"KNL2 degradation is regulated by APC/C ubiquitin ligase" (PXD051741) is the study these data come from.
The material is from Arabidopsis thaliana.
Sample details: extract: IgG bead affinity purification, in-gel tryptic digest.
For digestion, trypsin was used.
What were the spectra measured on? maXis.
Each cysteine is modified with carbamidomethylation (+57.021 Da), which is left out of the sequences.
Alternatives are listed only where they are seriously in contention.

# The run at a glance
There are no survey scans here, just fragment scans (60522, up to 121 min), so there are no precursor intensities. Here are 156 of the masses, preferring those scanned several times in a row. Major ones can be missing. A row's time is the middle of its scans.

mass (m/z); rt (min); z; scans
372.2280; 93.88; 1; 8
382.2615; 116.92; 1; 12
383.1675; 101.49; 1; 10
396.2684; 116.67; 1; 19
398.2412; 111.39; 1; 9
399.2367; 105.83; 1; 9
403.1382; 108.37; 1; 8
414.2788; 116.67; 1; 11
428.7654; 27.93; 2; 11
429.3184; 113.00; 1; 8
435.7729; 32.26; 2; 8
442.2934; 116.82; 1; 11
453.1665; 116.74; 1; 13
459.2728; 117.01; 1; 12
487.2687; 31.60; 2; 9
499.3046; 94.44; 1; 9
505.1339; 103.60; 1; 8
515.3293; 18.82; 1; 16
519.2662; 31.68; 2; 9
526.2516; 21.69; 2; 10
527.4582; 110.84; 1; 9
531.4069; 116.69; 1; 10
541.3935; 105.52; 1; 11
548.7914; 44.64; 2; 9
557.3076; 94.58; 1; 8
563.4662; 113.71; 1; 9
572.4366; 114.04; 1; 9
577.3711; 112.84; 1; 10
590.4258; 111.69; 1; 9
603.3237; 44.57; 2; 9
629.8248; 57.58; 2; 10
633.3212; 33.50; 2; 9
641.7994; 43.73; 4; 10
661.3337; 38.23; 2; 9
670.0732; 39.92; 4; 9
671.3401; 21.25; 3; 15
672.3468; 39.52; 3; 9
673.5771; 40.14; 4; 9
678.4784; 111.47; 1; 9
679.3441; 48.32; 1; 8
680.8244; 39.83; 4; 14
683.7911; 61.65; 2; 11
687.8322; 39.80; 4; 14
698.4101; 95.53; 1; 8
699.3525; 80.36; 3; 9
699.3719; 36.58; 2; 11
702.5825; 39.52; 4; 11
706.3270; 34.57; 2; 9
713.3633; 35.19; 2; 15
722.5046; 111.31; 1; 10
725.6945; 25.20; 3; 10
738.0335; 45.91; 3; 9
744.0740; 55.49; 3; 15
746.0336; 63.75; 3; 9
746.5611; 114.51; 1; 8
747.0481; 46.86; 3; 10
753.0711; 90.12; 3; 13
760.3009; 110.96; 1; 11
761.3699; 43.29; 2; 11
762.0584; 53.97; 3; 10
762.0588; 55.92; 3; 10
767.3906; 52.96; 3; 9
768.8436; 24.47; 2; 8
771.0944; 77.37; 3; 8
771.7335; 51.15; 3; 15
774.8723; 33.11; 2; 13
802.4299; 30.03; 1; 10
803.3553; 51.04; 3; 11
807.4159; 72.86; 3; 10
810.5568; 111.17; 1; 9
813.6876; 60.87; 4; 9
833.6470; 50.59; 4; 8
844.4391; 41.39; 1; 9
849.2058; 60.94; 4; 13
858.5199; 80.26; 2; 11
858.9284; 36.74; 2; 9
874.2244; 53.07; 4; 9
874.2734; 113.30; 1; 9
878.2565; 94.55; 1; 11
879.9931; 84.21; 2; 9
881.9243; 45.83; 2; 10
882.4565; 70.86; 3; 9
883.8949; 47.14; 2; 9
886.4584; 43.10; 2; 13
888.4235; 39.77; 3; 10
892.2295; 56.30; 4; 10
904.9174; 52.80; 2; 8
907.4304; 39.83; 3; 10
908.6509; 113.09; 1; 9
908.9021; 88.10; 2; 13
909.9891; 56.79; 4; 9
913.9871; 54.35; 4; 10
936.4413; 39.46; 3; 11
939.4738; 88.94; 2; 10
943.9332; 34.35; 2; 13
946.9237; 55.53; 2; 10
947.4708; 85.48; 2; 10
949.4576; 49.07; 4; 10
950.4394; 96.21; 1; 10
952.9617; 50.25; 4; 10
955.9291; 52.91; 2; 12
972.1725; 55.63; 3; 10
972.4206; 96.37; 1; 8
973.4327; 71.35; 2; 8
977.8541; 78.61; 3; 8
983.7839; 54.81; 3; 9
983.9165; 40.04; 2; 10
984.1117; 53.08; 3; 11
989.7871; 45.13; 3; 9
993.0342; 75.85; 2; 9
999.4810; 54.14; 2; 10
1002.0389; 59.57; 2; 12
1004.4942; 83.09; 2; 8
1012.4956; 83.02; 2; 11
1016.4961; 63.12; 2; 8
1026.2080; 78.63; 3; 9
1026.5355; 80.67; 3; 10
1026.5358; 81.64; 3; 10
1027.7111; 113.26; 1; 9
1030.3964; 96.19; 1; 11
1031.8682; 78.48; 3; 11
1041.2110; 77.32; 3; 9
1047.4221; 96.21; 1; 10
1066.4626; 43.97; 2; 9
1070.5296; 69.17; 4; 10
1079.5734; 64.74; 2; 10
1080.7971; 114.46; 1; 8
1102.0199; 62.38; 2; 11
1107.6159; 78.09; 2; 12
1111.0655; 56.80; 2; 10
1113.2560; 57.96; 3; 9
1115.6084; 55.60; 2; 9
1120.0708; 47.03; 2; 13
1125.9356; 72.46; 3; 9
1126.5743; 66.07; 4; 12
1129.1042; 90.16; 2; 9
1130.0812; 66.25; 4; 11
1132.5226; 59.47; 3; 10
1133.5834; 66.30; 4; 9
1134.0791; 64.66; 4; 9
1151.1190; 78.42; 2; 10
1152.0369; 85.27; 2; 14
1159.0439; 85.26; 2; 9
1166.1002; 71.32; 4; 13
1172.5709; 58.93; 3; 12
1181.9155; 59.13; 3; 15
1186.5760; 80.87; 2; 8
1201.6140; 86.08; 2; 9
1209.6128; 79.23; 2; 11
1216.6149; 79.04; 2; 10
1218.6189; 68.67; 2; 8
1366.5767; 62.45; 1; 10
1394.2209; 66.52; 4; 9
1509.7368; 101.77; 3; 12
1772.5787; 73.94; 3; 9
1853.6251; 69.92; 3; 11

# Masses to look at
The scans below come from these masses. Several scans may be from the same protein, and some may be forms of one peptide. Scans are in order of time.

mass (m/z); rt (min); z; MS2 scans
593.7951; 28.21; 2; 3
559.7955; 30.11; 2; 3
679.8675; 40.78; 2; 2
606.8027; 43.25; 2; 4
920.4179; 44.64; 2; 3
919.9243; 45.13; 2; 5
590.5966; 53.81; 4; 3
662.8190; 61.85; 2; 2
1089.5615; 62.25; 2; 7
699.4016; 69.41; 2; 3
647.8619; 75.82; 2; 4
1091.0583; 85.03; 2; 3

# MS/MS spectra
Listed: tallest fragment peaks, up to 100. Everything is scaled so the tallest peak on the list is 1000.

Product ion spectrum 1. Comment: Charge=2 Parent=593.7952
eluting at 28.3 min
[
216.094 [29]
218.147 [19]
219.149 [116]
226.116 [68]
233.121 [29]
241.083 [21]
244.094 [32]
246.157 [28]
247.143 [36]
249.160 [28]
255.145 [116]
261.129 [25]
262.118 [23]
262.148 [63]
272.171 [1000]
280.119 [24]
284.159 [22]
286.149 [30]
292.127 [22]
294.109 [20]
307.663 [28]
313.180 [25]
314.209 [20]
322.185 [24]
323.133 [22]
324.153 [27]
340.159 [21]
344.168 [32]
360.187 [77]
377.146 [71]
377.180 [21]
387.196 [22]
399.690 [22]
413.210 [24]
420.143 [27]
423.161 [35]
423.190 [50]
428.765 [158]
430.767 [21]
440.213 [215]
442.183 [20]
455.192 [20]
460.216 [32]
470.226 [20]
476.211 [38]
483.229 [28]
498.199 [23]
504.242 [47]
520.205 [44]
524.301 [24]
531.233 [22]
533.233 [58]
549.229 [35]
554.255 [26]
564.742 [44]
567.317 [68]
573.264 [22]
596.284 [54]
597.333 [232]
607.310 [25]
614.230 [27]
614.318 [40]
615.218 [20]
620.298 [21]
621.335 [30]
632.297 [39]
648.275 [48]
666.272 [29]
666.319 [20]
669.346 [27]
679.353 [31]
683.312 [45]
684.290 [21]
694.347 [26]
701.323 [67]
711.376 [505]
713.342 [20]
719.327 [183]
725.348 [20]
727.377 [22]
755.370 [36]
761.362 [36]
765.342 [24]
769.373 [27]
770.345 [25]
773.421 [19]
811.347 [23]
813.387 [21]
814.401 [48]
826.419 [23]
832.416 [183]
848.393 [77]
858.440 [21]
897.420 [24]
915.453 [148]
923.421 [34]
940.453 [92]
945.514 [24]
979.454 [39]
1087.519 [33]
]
Call: VFNDPQVDPR
Reliability: very strong
Runners-up: none in contention
Assigned peaks: 272.171 y2, 387.196 y3, 614.318 y5, 307.663 y5++, 711.376 y6, 940.453 y8, 1087.519 y9, 247.143 b2, 476.211 b4, 573.264 b5, 701.323 b6, 255.145 y2-NH3, 694.347 y6-NH3, 923.421 y8-NH3, 683.312 b6-H2O, 684.290 b6-NH3, 897.420 b8-H2O, 219.149 a2, 377.146 int. FND, 440.213 int. DPQV

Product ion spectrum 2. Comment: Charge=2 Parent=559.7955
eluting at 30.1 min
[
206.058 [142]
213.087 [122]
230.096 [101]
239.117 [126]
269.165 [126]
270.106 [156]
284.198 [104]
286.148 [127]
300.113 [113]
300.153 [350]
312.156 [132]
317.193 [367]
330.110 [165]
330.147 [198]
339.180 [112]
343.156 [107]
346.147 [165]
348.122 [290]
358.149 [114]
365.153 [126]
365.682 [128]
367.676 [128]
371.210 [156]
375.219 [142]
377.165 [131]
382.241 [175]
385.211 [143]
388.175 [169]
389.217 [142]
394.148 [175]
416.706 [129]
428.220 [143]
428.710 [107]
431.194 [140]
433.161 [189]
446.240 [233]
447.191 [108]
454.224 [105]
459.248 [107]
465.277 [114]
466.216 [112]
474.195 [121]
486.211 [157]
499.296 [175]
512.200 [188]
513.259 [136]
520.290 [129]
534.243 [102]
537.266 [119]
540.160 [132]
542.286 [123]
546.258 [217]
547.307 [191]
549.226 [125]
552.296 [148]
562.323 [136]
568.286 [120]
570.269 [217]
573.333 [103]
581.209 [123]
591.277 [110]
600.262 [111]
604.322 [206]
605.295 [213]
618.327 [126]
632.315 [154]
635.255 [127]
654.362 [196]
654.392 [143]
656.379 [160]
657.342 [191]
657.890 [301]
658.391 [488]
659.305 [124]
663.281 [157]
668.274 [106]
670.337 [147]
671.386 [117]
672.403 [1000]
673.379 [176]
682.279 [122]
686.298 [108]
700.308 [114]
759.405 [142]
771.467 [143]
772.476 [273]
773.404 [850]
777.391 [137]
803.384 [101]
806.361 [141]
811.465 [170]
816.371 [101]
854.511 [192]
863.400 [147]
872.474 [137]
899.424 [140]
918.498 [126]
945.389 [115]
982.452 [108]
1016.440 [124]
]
Call: AEM(ox)VILEAAR
Reliability: very strong
Runners-up: none in contention
Assigned peaks: 317.193 y3, 446.240 y4, 672.403 y6, 771.467 y7, 348.122 b3, 447.191 b4, 654.392 y6-H2O, 854.511 y8-CH4SO, 330.110 b3-H2O

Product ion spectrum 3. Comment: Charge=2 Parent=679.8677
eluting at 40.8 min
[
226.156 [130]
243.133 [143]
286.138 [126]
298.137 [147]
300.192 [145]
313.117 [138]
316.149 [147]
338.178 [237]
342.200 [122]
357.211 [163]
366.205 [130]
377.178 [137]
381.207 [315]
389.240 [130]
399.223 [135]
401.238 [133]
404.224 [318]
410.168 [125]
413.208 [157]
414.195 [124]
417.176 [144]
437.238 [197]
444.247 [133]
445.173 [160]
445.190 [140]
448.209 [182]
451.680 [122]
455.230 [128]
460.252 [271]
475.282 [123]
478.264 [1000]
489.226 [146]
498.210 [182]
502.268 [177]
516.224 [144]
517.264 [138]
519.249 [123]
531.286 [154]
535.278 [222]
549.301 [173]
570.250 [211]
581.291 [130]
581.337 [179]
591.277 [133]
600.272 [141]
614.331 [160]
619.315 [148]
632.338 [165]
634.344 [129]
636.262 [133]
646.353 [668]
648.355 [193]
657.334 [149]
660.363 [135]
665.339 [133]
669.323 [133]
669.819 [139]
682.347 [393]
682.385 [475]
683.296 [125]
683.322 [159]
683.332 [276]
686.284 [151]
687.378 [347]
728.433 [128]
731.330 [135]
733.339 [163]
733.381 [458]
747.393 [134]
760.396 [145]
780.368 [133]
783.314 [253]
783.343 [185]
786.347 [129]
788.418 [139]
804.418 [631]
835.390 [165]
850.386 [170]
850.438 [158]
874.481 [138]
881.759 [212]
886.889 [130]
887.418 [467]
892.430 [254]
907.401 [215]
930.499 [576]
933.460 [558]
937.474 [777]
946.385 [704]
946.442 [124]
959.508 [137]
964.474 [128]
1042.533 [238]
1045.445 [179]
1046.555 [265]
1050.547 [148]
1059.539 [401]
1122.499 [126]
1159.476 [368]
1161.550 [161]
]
Call: VSLEGLNPAPAYK
Reliability: very strong
Runners-up: none in contention
Assigned peaks: 381.207 y3, 478.264 y4, 549.301 y5, 646.353 y6, 760.396 y7, 437.238 y8++, 930.499 y9, 1059.539 y10, 300.192 b3, 460.252 y4-H2O

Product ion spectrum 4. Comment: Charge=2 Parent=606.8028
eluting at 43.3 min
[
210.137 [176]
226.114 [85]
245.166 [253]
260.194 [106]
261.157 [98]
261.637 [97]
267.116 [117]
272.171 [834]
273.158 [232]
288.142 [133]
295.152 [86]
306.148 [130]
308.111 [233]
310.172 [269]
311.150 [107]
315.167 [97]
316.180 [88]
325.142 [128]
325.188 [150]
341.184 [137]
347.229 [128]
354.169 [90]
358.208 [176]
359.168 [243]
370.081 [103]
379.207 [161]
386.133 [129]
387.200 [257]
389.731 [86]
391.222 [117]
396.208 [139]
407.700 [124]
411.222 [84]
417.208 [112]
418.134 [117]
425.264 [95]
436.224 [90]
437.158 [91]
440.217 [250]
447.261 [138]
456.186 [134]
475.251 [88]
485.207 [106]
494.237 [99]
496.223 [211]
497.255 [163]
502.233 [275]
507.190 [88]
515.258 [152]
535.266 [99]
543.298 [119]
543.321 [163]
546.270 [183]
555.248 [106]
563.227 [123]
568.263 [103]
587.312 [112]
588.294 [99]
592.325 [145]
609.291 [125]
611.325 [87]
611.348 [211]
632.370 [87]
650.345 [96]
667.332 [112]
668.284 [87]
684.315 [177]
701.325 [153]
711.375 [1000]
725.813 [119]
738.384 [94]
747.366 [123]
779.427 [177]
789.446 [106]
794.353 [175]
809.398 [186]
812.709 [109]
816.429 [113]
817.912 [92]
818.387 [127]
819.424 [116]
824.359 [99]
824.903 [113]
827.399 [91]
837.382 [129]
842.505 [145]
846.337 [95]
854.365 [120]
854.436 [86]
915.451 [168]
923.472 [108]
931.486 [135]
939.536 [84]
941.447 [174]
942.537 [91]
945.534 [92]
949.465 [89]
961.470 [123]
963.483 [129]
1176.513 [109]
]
Call: no confident match

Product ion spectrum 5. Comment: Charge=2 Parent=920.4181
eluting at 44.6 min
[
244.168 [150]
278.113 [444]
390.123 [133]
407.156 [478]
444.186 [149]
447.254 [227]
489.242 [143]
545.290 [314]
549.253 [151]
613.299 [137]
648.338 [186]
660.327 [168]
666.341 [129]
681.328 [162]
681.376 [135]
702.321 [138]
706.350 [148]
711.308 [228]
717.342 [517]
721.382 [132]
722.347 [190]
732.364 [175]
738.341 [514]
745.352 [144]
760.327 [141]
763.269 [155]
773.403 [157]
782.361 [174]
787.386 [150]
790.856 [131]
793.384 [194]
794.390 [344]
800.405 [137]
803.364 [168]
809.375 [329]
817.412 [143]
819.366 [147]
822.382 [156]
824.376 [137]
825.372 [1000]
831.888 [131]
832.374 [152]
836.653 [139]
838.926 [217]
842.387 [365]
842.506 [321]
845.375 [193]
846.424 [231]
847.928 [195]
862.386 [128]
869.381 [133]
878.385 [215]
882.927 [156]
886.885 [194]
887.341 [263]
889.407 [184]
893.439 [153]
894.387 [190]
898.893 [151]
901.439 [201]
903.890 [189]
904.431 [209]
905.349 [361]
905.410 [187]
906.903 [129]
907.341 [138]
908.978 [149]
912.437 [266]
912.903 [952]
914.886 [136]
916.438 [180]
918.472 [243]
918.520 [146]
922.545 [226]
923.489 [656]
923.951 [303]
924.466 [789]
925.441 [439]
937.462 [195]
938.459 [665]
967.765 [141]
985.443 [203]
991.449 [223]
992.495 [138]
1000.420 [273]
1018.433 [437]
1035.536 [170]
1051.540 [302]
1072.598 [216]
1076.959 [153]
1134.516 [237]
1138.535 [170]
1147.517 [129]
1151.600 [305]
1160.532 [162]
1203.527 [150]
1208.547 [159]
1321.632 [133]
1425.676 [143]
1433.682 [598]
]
Call: no peptide assigned

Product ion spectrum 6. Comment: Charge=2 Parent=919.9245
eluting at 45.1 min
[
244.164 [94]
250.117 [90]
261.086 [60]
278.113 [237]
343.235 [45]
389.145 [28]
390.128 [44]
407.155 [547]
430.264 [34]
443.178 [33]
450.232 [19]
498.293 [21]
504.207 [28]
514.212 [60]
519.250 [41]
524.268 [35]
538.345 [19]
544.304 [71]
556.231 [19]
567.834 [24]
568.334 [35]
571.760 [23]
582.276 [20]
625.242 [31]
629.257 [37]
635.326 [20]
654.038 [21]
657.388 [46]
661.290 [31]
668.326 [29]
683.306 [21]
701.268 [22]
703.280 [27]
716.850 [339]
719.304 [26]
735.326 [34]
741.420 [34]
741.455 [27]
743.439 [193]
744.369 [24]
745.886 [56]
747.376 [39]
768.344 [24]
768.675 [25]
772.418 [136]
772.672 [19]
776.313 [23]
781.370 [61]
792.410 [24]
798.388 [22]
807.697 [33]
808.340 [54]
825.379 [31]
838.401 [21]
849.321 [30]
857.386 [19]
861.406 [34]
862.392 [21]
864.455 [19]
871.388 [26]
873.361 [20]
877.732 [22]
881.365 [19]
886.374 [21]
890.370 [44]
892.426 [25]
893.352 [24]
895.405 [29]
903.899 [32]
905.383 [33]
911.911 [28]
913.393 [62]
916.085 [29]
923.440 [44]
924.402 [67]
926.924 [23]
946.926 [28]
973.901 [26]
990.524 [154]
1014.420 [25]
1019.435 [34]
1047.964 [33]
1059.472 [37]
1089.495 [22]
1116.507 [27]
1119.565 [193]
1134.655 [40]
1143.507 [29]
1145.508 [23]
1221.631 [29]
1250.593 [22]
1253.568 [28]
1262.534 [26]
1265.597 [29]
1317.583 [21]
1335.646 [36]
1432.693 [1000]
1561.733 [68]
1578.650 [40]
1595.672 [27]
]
Call: NYEPSEEAFDINSVPK
Reliability: very strong
Runners-up: none in contention
Assigned peaks: 244.164 y2, 343.235 y3, 430.264 y4, 544.304 y5, 657.388 y6, 772.418 y7, 990.524 y9, 1119.565 y10, 1335.646 y12, 668.326 y12++, 1432.693 y13, 716.850 y13++, 1561.733 y14, 781.370 y14++, 278.113 b2, 407.155 b3, 504.207 b4, 849.321 b7, 1595.672 b14, 261.086 b2-NH3, 389.145 b3-H2O, 390.128 b3-NH3, 1578.650 b14-NH3, 250.117 a2, 443.178 int. EPSE, 514.212 int. PSEEA

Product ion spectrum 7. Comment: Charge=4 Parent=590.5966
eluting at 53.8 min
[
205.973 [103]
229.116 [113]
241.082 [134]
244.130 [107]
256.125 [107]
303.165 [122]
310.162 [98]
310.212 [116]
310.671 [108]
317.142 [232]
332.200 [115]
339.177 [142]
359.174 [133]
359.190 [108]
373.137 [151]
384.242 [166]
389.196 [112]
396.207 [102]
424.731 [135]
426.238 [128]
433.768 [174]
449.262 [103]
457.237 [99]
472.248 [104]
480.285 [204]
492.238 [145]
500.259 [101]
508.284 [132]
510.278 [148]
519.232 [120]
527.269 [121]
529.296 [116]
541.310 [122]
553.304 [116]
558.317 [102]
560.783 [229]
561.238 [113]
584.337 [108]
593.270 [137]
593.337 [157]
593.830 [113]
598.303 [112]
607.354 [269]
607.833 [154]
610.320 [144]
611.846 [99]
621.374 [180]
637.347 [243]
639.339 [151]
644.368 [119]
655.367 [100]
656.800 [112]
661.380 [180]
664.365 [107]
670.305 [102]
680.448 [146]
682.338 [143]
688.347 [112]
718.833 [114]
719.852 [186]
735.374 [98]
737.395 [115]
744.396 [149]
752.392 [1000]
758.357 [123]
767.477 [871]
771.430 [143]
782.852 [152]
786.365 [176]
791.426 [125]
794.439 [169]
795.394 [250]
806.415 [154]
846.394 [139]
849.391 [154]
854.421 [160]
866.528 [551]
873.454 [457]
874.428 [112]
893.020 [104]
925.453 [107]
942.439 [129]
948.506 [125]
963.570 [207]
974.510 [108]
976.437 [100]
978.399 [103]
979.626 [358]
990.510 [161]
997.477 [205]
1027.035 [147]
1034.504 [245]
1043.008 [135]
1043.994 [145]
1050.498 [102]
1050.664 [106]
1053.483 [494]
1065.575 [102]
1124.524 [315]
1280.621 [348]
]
Call: QAIVDKNPVVSSAALVSGLHLLK
Reliability: weak
Runners-up: none in contention
Assigned peaks: 680.448 y6, 767.477 y7, 384.242 y7++, 979.626 y9, 1050.664 y10, 752.392 b7-NH3, 424.731 b8-H2O++, 948.506 b9-NH3

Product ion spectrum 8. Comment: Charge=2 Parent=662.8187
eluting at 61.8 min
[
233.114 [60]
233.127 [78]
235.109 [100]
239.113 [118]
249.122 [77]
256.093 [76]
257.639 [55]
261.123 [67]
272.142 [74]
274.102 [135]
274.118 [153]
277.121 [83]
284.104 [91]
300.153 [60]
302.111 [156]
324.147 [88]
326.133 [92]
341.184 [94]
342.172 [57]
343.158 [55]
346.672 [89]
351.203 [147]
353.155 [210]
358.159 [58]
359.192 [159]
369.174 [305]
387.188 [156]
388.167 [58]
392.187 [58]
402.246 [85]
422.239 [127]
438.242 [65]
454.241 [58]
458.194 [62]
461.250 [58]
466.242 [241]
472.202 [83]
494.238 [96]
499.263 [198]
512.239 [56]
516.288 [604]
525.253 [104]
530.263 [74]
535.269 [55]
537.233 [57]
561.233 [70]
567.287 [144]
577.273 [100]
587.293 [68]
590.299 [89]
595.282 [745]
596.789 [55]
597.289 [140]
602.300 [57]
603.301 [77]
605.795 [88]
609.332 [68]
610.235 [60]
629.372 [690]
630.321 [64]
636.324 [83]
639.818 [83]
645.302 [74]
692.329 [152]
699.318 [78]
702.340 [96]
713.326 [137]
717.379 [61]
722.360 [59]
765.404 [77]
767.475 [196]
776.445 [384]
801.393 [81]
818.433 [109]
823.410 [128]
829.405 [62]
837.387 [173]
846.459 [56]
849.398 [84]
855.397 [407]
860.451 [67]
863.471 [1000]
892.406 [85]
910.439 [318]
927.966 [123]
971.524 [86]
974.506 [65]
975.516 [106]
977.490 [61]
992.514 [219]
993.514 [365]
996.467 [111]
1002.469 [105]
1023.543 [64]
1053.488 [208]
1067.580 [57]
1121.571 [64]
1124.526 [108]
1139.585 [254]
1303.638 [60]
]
Call: DWLSTNWAGFK
Reliability: strong
Runners-up: none in contention
Assigned peaks: 351.203 y3, 422.239 y4, 722.360 y6, 823.410 y7, 910.439 y8, 302.111 b2, 596.789 y10-NH3++, 284.104 b2-H2O, 274.118 a2

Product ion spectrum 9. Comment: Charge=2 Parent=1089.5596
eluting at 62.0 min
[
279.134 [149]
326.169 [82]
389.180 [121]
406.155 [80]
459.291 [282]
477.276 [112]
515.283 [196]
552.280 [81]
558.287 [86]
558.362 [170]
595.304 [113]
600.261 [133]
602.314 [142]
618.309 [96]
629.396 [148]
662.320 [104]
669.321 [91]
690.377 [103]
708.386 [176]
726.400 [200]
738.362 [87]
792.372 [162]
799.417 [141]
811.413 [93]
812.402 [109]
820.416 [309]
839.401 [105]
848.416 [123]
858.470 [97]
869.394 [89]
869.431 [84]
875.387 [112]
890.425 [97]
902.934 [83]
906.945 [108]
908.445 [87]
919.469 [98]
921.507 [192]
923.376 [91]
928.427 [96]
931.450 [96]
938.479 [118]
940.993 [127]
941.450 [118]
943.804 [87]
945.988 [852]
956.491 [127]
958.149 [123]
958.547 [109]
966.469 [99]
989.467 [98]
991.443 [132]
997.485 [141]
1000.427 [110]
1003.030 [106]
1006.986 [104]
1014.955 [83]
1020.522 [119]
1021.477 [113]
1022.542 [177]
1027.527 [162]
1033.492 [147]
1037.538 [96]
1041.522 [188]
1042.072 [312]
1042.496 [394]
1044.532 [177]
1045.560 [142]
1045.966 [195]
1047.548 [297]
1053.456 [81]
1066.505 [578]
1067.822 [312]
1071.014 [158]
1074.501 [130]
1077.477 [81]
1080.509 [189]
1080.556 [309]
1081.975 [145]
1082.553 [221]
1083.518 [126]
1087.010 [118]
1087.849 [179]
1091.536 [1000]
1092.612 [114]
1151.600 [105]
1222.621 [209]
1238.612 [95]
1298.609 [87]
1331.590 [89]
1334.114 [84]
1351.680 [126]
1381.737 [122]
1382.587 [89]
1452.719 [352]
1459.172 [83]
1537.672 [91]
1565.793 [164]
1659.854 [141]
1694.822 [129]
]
Call: SSLPVELTEAETEYAVNVVK
Reliability: very strong
Runners-up: none in contention
Assigned peaks: 459.291 y4, 558.362 y5, 629.396 y6, 921.507 y8, 1022.542 y9, 1151.600 y10, 1222.621 y11, 1351.680 y12, 1452.719 y13, 1565.793 y14, 1694.822 y15, 945.988 y17++, 726.400 b7, 956.491 b9, 1027.527 b10, 839.401 y15-NH3++, 1037.538 y19-NH3++, 595.304 b6-H2O, 708.386 b7-H2O, 938.479 b9-H2O, 1080.556 precursor-H2O++, 326.169 int. PVE

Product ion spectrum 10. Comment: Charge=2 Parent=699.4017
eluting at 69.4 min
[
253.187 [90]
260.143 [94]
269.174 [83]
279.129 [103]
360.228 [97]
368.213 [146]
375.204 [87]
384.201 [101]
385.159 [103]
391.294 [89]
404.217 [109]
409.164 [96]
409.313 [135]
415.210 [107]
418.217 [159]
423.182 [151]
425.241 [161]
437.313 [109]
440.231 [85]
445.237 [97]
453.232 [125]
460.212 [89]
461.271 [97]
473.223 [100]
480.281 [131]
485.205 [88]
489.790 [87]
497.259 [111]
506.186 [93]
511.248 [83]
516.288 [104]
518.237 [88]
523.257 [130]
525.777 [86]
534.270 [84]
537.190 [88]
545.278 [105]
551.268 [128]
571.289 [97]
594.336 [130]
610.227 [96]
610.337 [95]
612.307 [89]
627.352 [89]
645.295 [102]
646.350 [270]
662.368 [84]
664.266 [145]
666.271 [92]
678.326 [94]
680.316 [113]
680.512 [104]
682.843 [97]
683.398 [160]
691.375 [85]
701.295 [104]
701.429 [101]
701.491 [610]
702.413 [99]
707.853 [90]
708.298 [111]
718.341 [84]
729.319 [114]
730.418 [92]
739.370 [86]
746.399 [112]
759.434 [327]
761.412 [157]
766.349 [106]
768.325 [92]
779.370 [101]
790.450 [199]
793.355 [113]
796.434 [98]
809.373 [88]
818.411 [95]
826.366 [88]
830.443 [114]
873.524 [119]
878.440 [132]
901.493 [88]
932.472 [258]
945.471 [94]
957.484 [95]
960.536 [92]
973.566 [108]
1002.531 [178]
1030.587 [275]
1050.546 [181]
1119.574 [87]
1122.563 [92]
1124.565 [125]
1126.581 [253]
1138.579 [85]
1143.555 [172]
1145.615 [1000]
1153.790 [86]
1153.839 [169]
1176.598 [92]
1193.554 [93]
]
Call: (+26)-IIDGTLLTQIER
Reliability: weak
Runners-up: none in contention
Assigned peaks: 646.350 y5, 759.434 y6, 973.566 y8, 1030.587 y9, 1145.615 y10, 253.187 b2, 368.213 b3, 425.241 b4

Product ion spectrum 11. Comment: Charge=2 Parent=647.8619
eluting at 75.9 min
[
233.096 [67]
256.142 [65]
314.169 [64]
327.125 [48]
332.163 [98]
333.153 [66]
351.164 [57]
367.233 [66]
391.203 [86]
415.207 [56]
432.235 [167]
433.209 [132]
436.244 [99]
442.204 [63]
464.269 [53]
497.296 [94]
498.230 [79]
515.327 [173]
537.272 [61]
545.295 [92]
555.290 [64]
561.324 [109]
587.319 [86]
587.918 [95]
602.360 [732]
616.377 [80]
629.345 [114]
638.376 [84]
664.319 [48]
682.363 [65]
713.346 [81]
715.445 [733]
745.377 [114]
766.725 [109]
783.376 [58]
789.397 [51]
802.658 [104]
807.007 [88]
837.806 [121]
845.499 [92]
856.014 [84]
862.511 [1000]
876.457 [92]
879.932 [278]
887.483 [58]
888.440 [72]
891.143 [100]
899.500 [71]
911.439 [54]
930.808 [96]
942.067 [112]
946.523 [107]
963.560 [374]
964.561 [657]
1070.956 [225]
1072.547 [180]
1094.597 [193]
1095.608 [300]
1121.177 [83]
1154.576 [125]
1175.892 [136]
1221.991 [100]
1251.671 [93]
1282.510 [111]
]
Call: SLMTFLSNILR
Reliability: very strong
Runners-up: none in contention
Assigned peaks: 515.327 y4, 602.360 y5, 715.445 y6, 862.511 y7, 963.560 y8, 1094.597 y9, 332.163 b3, 433.209 b4

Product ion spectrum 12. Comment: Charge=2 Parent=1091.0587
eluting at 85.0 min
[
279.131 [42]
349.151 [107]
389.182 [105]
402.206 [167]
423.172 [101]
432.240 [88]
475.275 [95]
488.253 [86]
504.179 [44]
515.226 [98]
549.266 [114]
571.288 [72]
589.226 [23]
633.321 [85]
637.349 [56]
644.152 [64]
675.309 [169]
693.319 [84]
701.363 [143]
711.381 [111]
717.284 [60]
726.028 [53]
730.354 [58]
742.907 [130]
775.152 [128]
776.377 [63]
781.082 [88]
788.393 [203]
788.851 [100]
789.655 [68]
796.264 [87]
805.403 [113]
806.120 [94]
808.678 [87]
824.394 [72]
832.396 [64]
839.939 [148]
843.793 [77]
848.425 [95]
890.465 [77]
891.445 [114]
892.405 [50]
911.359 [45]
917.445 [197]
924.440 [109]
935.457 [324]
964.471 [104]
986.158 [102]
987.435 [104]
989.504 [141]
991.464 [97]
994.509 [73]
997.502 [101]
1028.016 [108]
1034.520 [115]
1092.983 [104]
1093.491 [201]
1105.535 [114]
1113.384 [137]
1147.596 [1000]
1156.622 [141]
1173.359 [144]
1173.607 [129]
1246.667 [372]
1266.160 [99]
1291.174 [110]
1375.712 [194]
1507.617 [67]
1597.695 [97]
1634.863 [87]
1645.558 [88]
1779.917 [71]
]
Call: (+26)-DFLFGSLEVPLVNM(ox)ETSLK
Reliability: very weak
Runners-up: none in contention
Assigned peaks: 1147.596 y10, 1246.667 y11, 1375.712 y12, 1779.917 y16, 890.465 y16++, 402.206 b3, 549.266 b4, 693.319 b6, 935.457 b8, 1034.520 b9, 675.309 b6-H2O, 788.393 b7-H2O, 917.445 b8-H2O, 571.288 int. PLVNM(ox)

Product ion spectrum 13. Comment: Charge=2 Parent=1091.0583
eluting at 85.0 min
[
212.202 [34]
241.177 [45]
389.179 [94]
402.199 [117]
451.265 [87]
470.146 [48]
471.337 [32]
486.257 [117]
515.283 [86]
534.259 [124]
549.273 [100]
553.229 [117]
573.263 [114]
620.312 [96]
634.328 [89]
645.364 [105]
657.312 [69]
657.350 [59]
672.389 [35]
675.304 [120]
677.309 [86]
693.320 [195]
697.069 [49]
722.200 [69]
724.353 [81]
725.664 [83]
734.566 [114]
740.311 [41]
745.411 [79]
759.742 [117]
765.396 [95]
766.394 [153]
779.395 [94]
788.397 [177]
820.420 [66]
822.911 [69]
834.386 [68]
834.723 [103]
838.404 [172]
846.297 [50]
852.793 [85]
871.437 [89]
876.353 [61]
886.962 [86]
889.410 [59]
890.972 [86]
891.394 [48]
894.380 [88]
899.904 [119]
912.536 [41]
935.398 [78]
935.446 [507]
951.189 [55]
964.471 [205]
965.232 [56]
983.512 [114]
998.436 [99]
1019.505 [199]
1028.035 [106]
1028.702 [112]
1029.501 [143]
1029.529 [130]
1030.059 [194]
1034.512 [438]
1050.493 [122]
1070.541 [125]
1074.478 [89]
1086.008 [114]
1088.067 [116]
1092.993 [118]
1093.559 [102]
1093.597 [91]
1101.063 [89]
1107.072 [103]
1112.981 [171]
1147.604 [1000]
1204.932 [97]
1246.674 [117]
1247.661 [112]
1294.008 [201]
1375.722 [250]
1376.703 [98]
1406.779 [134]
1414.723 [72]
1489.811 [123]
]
Call: (+26)-DFLFGSLEVPLVNM(ox)ETSLK
Reliability: weak
Runners-up: none in contention
Assigned peaks: 724.353 y6, 838.404 y7, 1147.604 y10, 1246.674 y11, 1375.722 y12, 402.199 b3, 549.273 b4, 693.320 b6, 935.446 b8, 1034.512 b9, 675.304 b6-H2O, 788.397 b7-H2O

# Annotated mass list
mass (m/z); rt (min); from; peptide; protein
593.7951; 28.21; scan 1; VFNDPQVDPR; At4g34450
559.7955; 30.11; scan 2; AEM(ox)VILEAAR; At4g34450
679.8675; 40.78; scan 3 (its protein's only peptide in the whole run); VSLEGLNPAPAYK; hypothetical protein (A0A384LLQ1) (rests on one peptide)
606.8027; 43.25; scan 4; not assigned; -
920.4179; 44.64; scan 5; not assigned; -
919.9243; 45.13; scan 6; NYEPSEEAFDINSVPK; At4g34450
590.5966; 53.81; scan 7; QAIVDKNPVVSSAALVSGLHLLK (uncertain); At4g34450, if the peptide is right
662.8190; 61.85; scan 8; DWLSTNWAGFK; 2-oxoglutarate dehydrogenase, mitochondrial (F4IWV2)
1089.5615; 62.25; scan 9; SSLPVELTEAETEYAVNVVK; At4g34450
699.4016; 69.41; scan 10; (+26)-IIDGTLLTQIER (only a guess); At4g34450, if the peptide is right
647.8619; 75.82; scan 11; SLMTFLSNILR; At4g34450
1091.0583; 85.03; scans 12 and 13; (+26)-DFLFGSLEVPLVNM(ox)ETSLK (only a guess); At4g34450, if the peptide is right

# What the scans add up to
- Scans 1, 2, 6, 9 and 11: 5 peptides of Coatomer subunit gamma (At4g34450, Q0WW26). These scans cover residues 35-44, 268-277, 401-411, 573-588 and 641-660 of its 886 residues. Scans 7, 10, 12 and 13 may belong here too.